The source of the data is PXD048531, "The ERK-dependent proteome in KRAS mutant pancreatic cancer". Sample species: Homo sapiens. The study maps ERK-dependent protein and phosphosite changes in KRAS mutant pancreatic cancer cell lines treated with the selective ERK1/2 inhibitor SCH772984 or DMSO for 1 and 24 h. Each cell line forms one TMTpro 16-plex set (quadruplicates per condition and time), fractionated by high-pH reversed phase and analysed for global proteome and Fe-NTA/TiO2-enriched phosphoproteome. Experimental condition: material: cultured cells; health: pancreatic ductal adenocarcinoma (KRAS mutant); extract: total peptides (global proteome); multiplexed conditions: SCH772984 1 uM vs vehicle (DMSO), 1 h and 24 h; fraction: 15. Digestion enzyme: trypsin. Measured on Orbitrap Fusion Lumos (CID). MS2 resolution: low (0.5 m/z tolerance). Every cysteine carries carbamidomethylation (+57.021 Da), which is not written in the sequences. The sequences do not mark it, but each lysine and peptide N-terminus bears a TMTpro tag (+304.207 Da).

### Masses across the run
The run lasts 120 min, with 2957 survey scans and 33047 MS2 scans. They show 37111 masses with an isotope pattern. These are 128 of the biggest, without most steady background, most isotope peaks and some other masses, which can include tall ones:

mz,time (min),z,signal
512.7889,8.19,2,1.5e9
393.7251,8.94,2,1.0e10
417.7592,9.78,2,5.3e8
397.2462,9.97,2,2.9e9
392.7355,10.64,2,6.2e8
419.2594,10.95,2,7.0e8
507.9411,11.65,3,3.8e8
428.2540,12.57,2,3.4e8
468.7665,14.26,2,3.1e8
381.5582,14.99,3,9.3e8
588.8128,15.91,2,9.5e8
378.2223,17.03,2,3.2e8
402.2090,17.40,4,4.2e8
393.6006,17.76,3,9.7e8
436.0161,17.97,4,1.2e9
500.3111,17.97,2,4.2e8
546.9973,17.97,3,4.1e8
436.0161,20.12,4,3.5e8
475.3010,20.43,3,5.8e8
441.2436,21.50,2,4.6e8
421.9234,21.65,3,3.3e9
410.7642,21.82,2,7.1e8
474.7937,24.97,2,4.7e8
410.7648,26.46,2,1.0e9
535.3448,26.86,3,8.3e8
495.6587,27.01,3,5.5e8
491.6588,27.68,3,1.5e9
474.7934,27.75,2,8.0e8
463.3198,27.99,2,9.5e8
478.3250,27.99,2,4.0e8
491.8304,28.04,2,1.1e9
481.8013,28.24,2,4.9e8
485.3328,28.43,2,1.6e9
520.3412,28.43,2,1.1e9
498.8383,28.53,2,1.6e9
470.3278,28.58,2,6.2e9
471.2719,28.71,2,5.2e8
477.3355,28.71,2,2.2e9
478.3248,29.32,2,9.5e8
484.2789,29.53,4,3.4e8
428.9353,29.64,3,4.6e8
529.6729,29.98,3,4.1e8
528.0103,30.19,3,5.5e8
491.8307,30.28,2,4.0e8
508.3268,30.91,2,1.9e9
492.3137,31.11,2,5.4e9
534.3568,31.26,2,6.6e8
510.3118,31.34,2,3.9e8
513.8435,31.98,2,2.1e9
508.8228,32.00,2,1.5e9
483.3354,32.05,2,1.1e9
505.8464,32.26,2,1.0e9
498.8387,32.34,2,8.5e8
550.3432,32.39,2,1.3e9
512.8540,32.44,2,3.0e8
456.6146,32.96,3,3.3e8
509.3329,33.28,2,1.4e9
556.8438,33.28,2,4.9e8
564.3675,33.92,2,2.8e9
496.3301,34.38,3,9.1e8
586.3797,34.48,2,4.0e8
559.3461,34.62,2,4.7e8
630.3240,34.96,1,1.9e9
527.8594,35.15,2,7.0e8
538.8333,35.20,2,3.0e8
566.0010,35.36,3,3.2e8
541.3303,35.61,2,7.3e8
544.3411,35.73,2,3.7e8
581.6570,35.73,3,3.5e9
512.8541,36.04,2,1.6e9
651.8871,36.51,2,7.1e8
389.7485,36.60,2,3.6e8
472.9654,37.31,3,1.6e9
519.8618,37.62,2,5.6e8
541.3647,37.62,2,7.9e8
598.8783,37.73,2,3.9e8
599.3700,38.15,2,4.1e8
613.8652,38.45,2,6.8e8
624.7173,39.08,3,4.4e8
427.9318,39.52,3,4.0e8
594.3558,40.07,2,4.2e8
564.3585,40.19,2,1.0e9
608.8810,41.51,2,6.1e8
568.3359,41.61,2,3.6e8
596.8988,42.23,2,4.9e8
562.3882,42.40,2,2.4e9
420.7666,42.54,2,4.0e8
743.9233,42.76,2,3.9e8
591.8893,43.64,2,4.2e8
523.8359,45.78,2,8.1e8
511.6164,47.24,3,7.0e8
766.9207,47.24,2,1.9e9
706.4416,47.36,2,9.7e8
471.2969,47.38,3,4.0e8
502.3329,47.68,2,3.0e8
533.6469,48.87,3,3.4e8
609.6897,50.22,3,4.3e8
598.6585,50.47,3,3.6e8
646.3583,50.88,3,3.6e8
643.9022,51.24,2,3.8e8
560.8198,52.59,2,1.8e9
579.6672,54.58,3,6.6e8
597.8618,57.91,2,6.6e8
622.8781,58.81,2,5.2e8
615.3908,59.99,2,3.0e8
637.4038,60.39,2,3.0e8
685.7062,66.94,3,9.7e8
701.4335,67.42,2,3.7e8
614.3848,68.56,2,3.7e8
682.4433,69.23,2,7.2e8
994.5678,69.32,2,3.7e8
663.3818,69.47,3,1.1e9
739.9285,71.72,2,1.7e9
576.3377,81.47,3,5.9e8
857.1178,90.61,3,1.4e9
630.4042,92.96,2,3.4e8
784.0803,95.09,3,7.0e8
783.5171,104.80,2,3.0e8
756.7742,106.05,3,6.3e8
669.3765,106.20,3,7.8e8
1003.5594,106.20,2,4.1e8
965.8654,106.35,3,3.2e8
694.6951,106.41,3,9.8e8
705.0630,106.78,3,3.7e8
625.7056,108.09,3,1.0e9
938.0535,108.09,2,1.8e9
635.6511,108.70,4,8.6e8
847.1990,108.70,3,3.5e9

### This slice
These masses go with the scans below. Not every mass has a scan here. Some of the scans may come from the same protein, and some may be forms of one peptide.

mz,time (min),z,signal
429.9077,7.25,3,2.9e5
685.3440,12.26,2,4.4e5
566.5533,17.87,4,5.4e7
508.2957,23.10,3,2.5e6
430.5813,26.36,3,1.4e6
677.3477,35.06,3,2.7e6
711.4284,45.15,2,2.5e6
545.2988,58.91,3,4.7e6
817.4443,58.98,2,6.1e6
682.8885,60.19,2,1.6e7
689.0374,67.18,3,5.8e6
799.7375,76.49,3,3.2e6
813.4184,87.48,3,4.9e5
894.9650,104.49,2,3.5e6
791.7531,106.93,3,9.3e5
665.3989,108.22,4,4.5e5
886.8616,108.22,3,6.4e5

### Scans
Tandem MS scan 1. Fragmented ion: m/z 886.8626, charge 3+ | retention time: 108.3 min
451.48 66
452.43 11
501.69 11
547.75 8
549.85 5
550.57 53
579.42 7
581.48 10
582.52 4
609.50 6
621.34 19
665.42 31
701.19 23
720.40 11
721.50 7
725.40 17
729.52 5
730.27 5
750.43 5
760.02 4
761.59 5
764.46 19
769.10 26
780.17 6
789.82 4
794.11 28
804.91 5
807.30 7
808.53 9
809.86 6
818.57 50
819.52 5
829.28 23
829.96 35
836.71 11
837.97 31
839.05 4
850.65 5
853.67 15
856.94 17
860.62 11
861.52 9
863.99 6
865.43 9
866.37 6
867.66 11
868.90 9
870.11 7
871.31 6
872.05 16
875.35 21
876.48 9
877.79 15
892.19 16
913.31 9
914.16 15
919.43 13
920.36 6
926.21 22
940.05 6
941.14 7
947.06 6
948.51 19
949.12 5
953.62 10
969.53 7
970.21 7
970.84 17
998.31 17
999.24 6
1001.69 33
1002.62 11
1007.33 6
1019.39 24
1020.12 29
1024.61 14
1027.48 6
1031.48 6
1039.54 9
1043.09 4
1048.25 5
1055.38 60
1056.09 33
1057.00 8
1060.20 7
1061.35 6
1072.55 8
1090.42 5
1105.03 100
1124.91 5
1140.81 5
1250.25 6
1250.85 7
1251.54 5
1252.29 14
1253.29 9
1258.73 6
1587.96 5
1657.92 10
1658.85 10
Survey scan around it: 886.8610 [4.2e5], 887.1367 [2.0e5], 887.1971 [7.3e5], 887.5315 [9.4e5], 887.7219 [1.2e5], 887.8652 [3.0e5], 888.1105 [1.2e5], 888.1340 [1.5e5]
Likeliest peptide: LYPQLPAEIAGEAPALVAVK
Est. probability: 99%
Source protein: Ectopic P granules protein 5 homolog (EPG5, Q9HCE0)
What each peak is:
mz,ion
1105.03,b19^2+
451.48,y1
1055.38,b18^2+
550.57,y2
829.96,b13^2+
1001.69,y7
665.42,y11^2+
794.11,b12^2+
701.19,b10^2+
1002.62,y7 13C
452.43,y1 13C
720.40,y4 or b11-H2O^2+
501.69,y7^2+
1658.85,b13 13C
581.48,b2
1657.92,b13
1039.54,y18^2+
970.21,b16^2+
1258.73,y10
729.52,b11^2+
582.52,b2 13C

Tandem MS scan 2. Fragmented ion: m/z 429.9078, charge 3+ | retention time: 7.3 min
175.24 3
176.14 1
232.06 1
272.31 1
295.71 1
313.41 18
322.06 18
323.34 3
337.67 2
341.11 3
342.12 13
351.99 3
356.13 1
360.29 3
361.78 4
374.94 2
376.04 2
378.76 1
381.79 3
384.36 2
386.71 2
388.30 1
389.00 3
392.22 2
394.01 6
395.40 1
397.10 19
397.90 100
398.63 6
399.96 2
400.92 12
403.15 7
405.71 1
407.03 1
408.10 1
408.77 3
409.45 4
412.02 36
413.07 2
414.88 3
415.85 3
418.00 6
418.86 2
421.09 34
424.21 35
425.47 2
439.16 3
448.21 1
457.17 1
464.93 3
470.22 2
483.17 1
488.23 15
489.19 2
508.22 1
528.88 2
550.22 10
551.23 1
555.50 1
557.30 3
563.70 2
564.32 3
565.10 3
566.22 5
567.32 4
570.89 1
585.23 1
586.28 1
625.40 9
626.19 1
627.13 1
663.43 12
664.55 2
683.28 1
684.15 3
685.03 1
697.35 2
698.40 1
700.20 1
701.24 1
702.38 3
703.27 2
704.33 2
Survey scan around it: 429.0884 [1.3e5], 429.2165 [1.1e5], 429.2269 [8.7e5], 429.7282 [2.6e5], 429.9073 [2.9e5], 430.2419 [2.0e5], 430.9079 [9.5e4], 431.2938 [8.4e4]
Likeliest peptide: SSAIHQQGR
Est. probability: 99%
Source protein: Ectopic P granules protein 5 homolog (EPG5, Q9HCE0)
What each peak is:
mz,ion
424.21,p-H2O^3+
313.41,y5^2+
488.23,y4
342.12,y3-H2O
663.43,b4
400.92,b5^2+
550.22,b3
625.40,y5
360.29,y3
464.93,b6^2+
557.30,b8^2+
175.24,y1
489.19,y4 13C
664.55,b4 13C
551.23,b3 13C

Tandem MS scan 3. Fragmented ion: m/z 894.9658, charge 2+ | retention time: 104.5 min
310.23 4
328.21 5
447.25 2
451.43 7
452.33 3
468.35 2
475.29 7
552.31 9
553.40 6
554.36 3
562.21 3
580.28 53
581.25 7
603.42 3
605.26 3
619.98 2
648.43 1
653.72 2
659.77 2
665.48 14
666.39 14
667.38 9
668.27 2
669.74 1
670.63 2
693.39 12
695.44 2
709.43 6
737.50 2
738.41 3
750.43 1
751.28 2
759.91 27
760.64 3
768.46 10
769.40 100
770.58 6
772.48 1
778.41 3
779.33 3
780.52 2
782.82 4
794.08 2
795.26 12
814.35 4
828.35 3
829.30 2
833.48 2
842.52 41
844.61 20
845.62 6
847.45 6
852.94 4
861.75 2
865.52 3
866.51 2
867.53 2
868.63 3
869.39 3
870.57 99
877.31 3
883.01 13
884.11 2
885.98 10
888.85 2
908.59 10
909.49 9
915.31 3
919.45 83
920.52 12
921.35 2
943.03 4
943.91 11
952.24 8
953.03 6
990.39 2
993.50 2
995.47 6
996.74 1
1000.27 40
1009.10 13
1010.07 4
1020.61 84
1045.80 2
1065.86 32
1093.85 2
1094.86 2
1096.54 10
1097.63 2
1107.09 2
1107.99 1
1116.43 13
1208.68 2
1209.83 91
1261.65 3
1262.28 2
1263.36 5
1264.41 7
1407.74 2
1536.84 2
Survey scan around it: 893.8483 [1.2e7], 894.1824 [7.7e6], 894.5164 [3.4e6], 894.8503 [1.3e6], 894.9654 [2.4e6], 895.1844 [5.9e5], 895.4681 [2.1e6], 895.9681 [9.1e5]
Likeliest peptide: YTTVTPELPTEFS
Est. probability: 99%
Source protein: Transmembrane protein 135 (TMEM135, Q86UB9)
What each peak is:
mz,ion
769.40,b4
870.57,b5
1209.83,b8
1020.61,y9
919.45,y8
580.28,y5
842.52,a5
920.52,y8 13C
693.39,y6
1096.54,b7
885.98,p-H2O^2+
552.31,b2-NH3
581.25,y5 13C
770.58,b4 13C
562.21,y5-H2O
1536.84,b11
1097.63,b7 13C

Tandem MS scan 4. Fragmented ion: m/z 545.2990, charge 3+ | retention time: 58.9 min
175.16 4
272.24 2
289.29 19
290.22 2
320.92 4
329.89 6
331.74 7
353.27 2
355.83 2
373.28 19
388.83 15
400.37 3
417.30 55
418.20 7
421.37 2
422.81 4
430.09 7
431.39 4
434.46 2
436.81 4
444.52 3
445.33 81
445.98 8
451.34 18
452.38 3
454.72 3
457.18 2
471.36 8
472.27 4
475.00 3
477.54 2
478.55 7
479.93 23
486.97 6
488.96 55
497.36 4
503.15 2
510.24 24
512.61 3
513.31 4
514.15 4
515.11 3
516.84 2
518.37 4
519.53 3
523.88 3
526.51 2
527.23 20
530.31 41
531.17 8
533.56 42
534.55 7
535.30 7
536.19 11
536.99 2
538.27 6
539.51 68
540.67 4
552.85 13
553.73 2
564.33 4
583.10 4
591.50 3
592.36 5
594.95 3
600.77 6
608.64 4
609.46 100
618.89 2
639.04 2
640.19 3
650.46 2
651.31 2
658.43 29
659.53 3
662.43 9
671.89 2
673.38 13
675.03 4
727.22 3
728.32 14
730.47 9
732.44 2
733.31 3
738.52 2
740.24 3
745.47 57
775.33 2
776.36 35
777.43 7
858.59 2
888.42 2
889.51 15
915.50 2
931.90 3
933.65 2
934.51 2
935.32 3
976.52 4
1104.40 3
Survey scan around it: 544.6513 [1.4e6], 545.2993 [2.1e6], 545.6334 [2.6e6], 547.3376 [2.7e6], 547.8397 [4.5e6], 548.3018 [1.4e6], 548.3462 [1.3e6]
Likeliest peptide: DLENLSQIQNR
Est. probability: 99%
Source protein: Antiviral innate immune response receptor RIG-I (RIGI, O95786)
What each peak is:
mz,ion
609.46,b8^2+
445.33,b5^2+
539.51,p-H2O^3+
745.47,y6
488.96,b6^2+
417.30,y3
533.56,b2
530.31,y4
776.36,b4
658.43,y5
479.93,b6-H2O^2+
289.29,y2
373.28,y6^2+
889.51,b5
388.83,b4^2+
552.85,b7^2+
673.38,b9^2+
662.43,b3
730.47,b10^2+
531.17,y4 13C
534.55,b2 13C
777.43,b4 13C
418.20,y3 13C
486.97,y8^2+
329.89,y5^2+
175.16,y1
976.52,b6
513.31,y4-NH3
659.53,y5 13C
272.24,y2-NH3
858.59,y7

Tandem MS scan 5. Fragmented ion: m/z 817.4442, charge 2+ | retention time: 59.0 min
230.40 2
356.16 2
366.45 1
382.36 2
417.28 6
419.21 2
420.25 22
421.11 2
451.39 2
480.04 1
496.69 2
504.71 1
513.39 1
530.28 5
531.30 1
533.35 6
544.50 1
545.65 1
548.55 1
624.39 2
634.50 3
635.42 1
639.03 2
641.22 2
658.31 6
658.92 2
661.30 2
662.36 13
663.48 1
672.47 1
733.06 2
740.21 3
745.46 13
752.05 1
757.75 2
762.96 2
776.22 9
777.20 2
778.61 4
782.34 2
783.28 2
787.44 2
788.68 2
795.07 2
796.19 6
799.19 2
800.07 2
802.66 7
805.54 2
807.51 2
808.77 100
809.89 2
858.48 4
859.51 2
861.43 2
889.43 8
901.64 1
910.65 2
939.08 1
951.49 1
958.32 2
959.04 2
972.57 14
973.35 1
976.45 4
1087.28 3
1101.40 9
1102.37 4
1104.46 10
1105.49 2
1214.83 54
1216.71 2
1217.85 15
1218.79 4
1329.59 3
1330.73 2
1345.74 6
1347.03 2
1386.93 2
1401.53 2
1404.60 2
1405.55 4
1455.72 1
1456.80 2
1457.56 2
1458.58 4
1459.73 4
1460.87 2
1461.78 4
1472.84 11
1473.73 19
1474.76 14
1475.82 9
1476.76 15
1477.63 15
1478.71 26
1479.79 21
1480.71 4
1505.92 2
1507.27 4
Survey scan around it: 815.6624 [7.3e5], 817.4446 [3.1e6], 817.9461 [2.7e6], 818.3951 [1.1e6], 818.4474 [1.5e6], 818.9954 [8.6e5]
Same neutral mass as scan 4, in a different charge state and at about the same time. Shared peaks include that scan's b4, b5, b6, y3, y4, y5, y6 and y7.
Likeliest peptide: DLENLSQIQNR
Est. probability: 99%
Source protein: Antiviral innate immune response receptor RIG-I (RIGI, O95786)
What each peak is:
mz,ion
808.77,p-H2O^2+
1214.83,y10
420.25,b1
1217.85,b8
972.57,y8
662.36,b3
745.46,y6
1104.46,b7
1101.40,y9
776.22,b4
889.43,b5
658.31,y5
533.35,b2
417.28,y3
1345.74,b9
530.28,y4
976.45,b6
1459.73,b10
1218.79,b8 13C
1102.37,y9 13C
858.48,y7
634.50,a3
861.43,a5
1460.87,b10 13C
421.11,b1 13C
777.20,b4 13C
859.51,y7 13C
1105.49,b7 13C
663.48,b3 13C
531.30,y4 13C

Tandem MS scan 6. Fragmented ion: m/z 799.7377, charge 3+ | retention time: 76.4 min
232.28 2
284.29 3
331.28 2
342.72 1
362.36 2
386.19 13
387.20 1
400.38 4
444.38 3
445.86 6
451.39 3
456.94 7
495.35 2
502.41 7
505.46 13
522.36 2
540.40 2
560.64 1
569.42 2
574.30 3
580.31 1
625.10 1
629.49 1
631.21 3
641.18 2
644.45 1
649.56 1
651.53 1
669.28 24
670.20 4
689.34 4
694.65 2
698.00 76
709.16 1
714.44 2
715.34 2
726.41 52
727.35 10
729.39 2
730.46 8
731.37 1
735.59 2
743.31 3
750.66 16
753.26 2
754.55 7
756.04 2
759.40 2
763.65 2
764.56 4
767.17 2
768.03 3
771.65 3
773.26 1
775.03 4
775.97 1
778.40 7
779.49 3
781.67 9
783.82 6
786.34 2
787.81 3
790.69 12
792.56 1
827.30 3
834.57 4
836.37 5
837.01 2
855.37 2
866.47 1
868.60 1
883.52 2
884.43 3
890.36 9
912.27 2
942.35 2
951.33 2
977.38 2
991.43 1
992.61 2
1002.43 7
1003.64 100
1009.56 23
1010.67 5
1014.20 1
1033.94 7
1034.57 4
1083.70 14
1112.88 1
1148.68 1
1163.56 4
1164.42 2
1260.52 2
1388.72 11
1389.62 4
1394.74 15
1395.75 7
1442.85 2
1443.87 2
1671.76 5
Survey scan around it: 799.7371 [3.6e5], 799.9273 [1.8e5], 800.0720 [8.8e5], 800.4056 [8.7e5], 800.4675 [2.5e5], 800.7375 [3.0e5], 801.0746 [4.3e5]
Likeliest peptide: GPDGVCIPCQPGEPGQLVGR
Est. probability: 99%
Source protein: Long-chain fatty acid transport protein 4 (SLC27A4, Q6P1M0)
What each peak is:
mz,ion
1003.64,b7
698.00,y13^2+
726.41,y7
1009.56,y10
1394.74,y13
1083.70,b18^2+
505.46,y10^2+
1388.72,b10
727.35,y7 13C
890.36,b6
730.46,b5
754.55,y14^2+
456.94,y9^2+
1395.75,y13 13C
1671.76,b13
836.37,b13^2+
1010.67,y10 13C
834.57,y15^2+
1389.62,b10 13C
574.30,b3
444.38,y4
743.31,b11^2+
331.28,y3
569.42,y11^2+
1260.52,b9
855.37,y8
731.37,b5 13C

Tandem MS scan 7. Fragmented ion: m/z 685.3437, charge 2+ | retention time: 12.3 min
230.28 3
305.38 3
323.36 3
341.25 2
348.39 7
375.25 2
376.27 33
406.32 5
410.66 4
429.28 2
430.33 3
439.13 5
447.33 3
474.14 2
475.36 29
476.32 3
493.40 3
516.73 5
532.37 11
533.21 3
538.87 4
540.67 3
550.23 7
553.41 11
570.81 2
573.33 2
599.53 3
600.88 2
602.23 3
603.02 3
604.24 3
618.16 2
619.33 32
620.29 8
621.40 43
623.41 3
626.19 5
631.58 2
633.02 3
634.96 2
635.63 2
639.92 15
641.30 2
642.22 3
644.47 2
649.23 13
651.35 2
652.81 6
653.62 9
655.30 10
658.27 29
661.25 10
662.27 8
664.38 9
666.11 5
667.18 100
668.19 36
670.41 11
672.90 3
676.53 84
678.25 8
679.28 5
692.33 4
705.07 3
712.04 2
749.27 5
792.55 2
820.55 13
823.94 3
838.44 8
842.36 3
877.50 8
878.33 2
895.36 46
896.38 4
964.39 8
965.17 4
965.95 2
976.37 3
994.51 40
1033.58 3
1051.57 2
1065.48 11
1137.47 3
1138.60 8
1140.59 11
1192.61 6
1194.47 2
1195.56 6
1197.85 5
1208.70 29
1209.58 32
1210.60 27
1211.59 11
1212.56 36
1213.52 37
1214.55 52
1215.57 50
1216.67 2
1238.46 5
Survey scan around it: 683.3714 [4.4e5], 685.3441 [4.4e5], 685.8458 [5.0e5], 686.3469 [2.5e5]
Likeliest peptide: AVGCGAGSSSGR
Est. probability: 99%
Source protein: Treslin (TICRR, Q7Z2Z1)
What each peak is:
mz,ion
676.53,p-H2O^2+
895.36,y10
621.40,y7
994.51,y11
376.27,b1
475.36,b2
820.55,b6
532.37,b3
661.25,y8-NH3
664.38,a4
877.50,b7
964.39,b8
838.44,y9
1138.60,b10
348.39,a1
550.23,y6
1195.56,b11
406.32,y4
896.38,y10 13C
692.33,b4
447.33,a2
493.40,y5
976.37,y11-H2O
1033.58,b9-H2O
1051.57,b9

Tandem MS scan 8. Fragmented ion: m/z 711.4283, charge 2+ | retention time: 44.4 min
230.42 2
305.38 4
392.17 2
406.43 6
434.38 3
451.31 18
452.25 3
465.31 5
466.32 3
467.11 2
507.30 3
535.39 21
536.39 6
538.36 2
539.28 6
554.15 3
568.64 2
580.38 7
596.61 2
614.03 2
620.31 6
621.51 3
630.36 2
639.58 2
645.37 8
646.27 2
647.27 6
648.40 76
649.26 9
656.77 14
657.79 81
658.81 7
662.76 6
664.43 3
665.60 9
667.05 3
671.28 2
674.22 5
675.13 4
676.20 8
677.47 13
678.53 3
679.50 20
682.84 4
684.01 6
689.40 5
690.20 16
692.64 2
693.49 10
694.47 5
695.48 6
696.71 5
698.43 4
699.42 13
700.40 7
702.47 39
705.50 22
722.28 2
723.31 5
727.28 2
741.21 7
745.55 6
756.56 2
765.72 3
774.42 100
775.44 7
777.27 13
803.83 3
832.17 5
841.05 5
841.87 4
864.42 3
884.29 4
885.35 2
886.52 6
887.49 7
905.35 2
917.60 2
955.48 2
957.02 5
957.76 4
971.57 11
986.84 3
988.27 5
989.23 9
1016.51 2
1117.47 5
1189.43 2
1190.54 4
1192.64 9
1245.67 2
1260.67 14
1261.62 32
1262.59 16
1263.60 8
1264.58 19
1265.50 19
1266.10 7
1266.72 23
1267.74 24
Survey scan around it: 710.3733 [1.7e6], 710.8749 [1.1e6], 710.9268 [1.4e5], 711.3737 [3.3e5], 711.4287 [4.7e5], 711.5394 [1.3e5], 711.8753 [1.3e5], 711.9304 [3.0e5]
Likeliest peptide: TELPPEK
Est. probability: 99%
Source protein: Echinoderm microtubule-associated protein-like 4 (EML4, Q9HC35)
What each peak is:
mz,ion
774.42,y4
648.40,b3
702.47,p-H2O^2+
535.39,b2
451.31,y1
677.47,y3
971.57,b6
649.26,b3 13C
775.44,y4 13C
580.38,y2
887.49,y5
745.55,b4
536.39,b2 13C
434.38,y1-NH3
507.30,a2
678.53,y3 13C
452.25,y1 13C
630.36,b3-H2O
756.56,y4-H2O

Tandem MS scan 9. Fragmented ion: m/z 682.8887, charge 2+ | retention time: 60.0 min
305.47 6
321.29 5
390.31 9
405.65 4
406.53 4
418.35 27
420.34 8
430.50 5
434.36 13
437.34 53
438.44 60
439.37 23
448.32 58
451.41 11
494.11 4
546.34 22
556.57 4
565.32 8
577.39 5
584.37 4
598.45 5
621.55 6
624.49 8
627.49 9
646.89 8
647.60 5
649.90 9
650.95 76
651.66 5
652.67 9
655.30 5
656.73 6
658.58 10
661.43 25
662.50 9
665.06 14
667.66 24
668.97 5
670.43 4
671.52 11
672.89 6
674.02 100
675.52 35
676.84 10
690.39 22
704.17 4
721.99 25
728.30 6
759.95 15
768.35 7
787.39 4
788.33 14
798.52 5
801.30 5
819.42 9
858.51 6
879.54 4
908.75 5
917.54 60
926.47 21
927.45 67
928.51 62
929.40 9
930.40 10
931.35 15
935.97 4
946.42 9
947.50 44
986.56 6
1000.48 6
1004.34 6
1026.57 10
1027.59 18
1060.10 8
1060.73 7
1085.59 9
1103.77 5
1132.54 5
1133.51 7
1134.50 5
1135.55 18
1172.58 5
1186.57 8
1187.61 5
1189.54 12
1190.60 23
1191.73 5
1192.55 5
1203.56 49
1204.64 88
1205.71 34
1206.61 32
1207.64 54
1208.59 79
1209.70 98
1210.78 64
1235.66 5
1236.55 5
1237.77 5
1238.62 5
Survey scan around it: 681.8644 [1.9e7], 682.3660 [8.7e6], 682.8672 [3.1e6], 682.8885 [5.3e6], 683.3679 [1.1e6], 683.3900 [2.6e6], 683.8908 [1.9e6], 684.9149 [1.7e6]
Likeliest peptide: LQELESVSR
Est. probability: 99%
Source protein: Antiviral innate immune response receptor RIG-I (RIGI, O95786)
What each peak is:
mz,ion
674.02,p-H2O^2+
917.54,b5
448.32,y4
947.50,y8
675.52,b3
418.35,b1
1190.60,b8
690.39,y6
546.34,b2
819.42,y7
390.31,a1
1085.59,b7-H2O
986.56,b6-H2O
1191.73,b8 13C
1172.58,b8-H2O
577.39,y5
1103.77,b7

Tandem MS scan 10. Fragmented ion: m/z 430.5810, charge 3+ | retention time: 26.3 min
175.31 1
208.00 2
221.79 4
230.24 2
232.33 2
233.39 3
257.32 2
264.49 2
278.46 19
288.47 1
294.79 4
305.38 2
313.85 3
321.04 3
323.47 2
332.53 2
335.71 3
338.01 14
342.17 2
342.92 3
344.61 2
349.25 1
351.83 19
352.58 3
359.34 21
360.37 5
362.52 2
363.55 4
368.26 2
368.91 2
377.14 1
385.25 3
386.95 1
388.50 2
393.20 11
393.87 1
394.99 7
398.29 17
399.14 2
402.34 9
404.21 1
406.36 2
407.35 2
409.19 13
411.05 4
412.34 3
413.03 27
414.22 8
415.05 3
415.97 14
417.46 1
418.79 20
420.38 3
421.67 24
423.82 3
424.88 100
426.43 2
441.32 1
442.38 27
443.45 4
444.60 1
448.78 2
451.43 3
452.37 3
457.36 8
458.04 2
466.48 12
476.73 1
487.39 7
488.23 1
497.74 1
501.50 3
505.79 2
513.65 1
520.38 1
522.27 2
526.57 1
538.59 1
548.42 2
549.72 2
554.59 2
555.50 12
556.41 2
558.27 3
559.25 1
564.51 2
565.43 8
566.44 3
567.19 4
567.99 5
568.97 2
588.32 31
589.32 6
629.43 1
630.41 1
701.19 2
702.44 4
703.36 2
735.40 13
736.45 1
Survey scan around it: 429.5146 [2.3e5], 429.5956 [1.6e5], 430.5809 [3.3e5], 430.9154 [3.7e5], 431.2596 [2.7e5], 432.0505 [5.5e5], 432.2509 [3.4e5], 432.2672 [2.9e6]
Likeliest peptide: HLFTQPSR
Est. probability: 95%
Source protein: Transmembrane protein 135 (TMEM135, Q86UB9)
What each peak is:
mz,ion
588.32,y5
442.38,b1
359.34,y3
278.46,b2^2+
351.83,b3^2+
415.97,y7-H2O^2+
735.40,y6
466.48,b5^2+
555.50,b2
402.34,b4^2+
487.39,y4
589.32,y5 13C
360.37,y3 13C
702.44,b3
443.45,b1 13C
294.79,y5^2+
368.26,y6^2+
556.41,b2 13C
703.36,b3 13C
488.23,y4 13C
736.45,y6 13C

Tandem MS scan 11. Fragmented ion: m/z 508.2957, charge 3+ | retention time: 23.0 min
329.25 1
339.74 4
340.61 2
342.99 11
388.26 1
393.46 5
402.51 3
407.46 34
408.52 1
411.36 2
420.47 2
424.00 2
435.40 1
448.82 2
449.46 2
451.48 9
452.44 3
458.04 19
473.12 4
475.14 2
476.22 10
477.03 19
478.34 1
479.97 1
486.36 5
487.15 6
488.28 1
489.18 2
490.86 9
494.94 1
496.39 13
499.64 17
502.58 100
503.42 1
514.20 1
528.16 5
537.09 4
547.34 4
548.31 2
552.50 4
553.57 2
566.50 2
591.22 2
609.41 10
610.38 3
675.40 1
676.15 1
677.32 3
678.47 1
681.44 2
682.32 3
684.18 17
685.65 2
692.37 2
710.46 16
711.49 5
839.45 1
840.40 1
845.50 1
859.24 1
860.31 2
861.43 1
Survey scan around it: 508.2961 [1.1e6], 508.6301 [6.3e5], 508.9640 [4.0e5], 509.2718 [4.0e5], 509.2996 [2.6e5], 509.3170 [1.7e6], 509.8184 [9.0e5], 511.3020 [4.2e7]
Likeliest peptide: IEHETGTK
Est. probability: 99%
Source protein: Insulin-like growth factor 2 mRNA-binding protein 2 (IGF2BP2, Q9Y6M1)
What each peak is:
mz,ion
502.58,p-H2O^3+
407.46,b4^2+
458.04,b5^2+
684.18,b3
710.46,y4
342.99,b3^2+
609.41,y3
451.48,y1
711.49,y4 13C
486.36,b6^2+
537.09,b7^2+
547.34,b2
552.50,y2
452.44,y1 13C
610.38,y3 13C
420.47,y5^2+
548.31,b2 13C
553.57,y2 13C

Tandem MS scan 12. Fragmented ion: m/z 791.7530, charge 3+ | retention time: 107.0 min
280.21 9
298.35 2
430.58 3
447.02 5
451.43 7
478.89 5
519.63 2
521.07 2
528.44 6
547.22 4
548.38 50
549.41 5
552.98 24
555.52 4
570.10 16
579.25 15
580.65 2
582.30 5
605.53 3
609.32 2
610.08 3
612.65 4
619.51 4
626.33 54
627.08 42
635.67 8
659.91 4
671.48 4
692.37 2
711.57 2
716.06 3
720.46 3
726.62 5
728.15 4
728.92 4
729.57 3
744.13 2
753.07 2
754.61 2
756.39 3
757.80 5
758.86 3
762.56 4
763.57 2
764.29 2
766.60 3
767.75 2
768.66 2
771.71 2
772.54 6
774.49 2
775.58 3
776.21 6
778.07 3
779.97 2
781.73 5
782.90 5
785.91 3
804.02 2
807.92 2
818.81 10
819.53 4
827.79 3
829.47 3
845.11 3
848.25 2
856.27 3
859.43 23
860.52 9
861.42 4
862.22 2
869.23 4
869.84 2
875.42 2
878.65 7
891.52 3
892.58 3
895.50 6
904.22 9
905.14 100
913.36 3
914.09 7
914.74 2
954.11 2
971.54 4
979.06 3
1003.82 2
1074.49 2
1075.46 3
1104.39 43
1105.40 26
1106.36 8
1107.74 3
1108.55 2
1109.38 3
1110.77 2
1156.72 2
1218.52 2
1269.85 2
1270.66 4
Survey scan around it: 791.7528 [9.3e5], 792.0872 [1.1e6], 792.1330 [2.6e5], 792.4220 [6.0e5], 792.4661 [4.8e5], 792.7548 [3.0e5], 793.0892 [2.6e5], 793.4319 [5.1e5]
Likeliest peptide: TLPGWPVTLPDPGM(+15.99)SLTDR
Est. probability: 90%
Source protein: Interferon regulatory factor 3 (IRF3, Q14653)
What each peak is:
mz,ion
626.33,b9-H2O^2+
1104.39,y10
1105.40,y10 13C
552.98,y10^2+
859.43,b5
579.25,b8^2+
818.81,b13^2+
860.52,b5 13C
1156.72,b8
1269.85,b9

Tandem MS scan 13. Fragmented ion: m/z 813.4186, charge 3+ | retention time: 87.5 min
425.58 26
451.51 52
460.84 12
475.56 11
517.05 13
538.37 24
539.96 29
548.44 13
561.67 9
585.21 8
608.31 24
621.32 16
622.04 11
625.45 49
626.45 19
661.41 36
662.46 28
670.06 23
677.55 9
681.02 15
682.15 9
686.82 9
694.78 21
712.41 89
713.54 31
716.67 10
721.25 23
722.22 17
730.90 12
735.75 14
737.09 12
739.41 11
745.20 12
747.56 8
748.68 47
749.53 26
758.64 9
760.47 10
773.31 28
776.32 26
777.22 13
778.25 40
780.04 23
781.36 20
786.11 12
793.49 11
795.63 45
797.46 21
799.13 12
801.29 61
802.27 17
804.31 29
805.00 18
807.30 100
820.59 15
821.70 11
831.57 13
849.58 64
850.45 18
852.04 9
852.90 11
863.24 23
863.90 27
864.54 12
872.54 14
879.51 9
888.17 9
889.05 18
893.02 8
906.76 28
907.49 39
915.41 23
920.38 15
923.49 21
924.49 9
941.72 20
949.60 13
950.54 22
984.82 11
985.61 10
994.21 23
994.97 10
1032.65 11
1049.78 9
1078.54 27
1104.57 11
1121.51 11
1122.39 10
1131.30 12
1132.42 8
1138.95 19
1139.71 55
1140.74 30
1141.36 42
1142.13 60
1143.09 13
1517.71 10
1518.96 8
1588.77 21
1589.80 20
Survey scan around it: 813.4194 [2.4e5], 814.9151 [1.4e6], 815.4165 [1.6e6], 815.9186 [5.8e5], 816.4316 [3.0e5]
Likeliest peptide: unknown

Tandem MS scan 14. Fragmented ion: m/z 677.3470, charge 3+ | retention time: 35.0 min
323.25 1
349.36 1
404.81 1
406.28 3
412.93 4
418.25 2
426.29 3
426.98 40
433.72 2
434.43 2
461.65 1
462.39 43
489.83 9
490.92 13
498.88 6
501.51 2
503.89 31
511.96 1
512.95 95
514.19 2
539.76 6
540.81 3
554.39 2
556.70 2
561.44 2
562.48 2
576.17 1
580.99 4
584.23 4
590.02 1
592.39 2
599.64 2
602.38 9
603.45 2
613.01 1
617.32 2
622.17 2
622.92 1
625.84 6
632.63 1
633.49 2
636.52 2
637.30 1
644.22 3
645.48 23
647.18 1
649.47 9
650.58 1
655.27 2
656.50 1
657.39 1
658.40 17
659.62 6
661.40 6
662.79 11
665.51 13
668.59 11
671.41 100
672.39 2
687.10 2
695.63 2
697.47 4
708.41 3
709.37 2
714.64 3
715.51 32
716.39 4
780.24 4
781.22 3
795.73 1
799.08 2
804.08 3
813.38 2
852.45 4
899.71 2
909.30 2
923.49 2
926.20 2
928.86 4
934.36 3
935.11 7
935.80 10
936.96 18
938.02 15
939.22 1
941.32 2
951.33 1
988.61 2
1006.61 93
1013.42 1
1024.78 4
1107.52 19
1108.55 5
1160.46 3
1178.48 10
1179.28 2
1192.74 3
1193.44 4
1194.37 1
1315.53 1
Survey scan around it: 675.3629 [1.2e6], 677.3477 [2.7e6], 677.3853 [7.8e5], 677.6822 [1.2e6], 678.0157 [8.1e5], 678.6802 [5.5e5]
Likeliest peptide: PVTIHATPEGTSEACR
Est. probability: 99%
Source protein: Insulin-like growth factor 2 mRNA-binding protein 2 (IGF2BP2, Q9Y6M1)
What each peak is:
mz,ion
671.41,p-H2O^3+
512.95,b7^2+
1006.61,b7-H2O or y9
462.39,b6^2+
426.98,b5^2+
715.51,b4
503.89,y9^2+
645.48,b10-H2O^2+
1107.52,y10
658.40,y12^2+
1178.48,y11
602.38,b3
649.47,y12-H2O^2+
625.84,b9^2+
1108.55,y10 13C
780.24,y7
716.39,b4 13C
852.45,b5
697.47,b4-H2O
1024.78,b7
406.28,y3
804.08,b13-H2O^2+
781.22,y7 13C
909.30,y8
923.49,b6
501.51,b2
603.45,b3 13C

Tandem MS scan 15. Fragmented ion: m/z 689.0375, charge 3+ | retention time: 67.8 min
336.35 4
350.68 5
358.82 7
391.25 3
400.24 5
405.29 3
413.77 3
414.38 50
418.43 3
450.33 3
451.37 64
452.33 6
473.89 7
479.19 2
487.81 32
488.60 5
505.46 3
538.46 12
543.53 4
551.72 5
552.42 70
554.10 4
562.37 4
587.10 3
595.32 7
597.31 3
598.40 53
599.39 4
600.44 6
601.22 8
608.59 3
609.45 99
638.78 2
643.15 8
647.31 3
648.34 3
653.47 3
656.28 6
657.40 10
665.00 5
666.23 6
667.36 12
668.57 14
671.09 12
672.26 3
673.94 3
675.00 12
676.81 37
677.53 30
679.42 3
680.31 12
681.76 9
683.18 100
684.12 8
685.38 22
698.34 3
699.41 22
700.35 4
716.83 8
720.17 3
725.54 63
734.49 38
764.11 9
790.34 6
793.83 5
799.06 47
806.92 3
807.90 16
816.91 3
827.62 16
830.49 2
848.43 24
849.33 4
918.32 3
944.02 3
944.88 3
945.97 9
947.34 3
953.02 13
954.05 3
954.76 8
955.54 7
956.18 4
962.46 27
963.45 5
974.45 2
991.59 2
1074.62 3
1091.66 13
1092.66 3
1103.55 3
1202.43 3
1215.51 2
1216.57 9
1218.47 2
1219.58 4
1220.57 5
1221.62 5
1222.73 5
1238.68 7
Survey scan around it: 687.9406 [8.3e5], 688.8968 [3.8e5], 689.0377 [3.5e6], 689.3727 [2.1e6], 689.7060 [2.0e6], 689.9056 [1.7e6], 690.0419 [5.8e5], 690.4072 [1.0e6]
Likeliest peptide: LSGHQFENYSFK
Est. probability: 99%
Source protein: Insulin-like growth factor 2 mRNA-binding protein 2 (IGF2BP2, Q9Y6M1)
What each peak is:
mz,ion
683.18,p-H2O^3+
609.45,b8^2+
552.42,b7^2+
451.37,y1
725.54,b10-H2O^2+
598.40,y2
414.38,b5^2+
799.06,b11-H2O^2+
734.49,b10^2+
487.81,b6^2+
962.46,y5
848.43,y4
685.38,y3
699.41,b4
807.90,b11^2+
827.62,b5
1091.66,y6
675.00,y8-H2O^2+
667.36,y3-H2O
681.76,b9-H2O^2+
1238.68,y7
452.33,y1 13C
963.45,y5 13C
599.39,y2 13C
562.37,b3
849.33,y4 13C
700.35,b4 13C
418.43,b1
1092.66,y6 13C
1103.55,b7
505.46,b2
974.45,b6
830.49,y4-H2O

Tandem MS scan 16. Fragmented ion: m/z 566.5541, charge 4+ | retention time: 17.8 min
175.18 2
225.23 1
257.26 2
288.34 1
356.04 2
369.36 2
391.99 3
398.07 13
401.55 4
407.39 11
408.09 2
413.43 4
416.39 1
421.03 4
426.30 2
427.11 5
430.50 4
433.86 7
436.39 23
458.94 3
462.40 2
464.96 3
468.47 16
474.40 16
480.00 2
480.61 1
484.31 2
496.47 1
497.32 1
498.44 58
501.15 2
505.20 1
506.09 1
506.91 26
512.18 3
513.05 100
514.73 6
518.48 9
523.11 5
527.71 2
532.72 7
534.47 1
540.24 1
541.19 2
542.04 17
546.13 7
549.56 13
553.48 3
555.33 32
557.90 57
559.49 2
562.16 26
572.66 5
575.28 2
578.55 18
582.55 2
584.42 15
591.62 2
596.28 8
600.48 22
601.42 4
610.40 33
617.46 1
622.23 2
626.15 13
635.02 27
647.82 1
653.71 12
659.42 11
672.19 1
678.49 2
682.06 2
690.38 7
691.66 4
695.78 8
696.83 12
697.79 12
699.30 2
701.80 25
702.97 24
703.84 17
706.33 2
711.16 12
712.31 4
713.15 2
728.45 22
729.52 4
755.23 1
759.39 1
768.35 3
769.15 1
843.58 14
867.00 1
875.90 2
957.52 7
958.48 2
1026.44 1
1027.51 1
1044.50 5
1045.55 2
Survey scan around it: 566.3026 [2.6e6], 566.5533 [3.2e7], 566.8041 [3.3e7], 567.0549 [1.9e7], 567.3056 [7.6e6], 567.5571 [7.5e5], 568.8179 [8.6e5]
Likeliest peptide: KEESHSNDQSPQIR
Est. probability: 99%
Source protein: Echinoderm microtubule-associated protein-like 4 (EML4, Q9HC35)
What each peak is:
mz,ion
513.05,b8^3+ or y4
498.44,b3^2+
610.40,b5^2+
555.33,b9^3+
635.02,y11^2+
562.16,p-H2O^4+
728.45,y6
600.48,y5
542.04,b4^2+
474.40,b7^3+
584.42,b10^3+
843.58,y7
711.16,b7^2+
659.42,b12^3+
957.52,y8
433.86,b2^2+
1044.50,y9
523.11,y9^2+
601.42,y5 13C
729.52,y6 13C
175.18,y1
699.30,y12^2+
958.48,y8 13C
1045.55,y9 13C

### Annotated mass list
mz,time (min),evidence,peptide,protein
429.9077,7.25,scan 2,SSAIHQQGR,EPG5
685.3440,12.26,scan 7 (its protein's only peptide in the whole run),AVGCGAGSSSGR,TICRR (rests on one peptide)
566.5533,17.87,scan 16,KEESHSNDQSPQIR,EML4
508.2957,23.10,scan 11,IEHETGTK,IGF2BP2
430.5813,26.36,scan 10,HLFTQPSR,TMEM135
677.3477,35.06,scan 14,PVTIHATPEGTSEACR,IGF2BP2
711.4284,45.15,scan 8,TELPPEK,EML4
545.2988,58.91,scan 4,DLENLSQIQNR,RIGI
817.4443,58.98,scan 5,DLENLSQIQNR,RIGI
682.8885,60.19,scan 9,LQELESVSR,RIGI
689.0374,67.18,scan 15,LSGHQFENYSFK,IGF2BP2
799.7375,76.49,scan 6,GPDGVCIPCQPGEPGQLVGR,SLC27A4
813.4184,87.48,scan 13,unknown,-
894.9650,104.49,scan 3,YTTVTPELPTEFS,TMEM135
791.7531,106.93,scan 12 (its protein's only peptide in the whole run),TLPGWPVTLPDPGM(+15.99)SLTDR,IRF3 (rests on one peptide)
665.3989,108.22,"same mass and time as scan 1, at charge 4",LYPQLPAEIAGEAPALVAVK,EPG5
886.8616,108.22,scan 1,LYPQLPAEIAGEAPALVAVK,EPG5

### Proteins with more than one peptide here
- Scans 1 and 2: 2 peptides of Ectopic P granules protein 5 homolog (EPG5, Q9HCE0). These scans cover residues 215-234 and 409-417 of its 2579 residues.
- Scans 3 and 10: 2 peptides of Transmembrane protein 135 (TMEM135, Q86UB9). These scans cover residues 280-287 and 446-458 of its 458 residues.
- Scans 4, 5 and 9: 2 peptides of Antiviral innate immune response receptor RIG-I (RIGI, O95786). These scans cover residues 492-502 and 594-602 of its 925 residues.
- Scans 8 and 16: 2 peptides of Echinoderm microtubule-associated protein-like 4 (EML4, Q9HC35). These scans cover residues 129-142 and 252-258 of its 981 residues.
- Scans 11, 14 and 15: 3 peptides of Insulin-like growth factor 2 mRNA-binding protein 2 (IGF2BP2, Q9Y6M1). These scans cover residues 140-151, 241-256 and 300-307 of its 599 residues.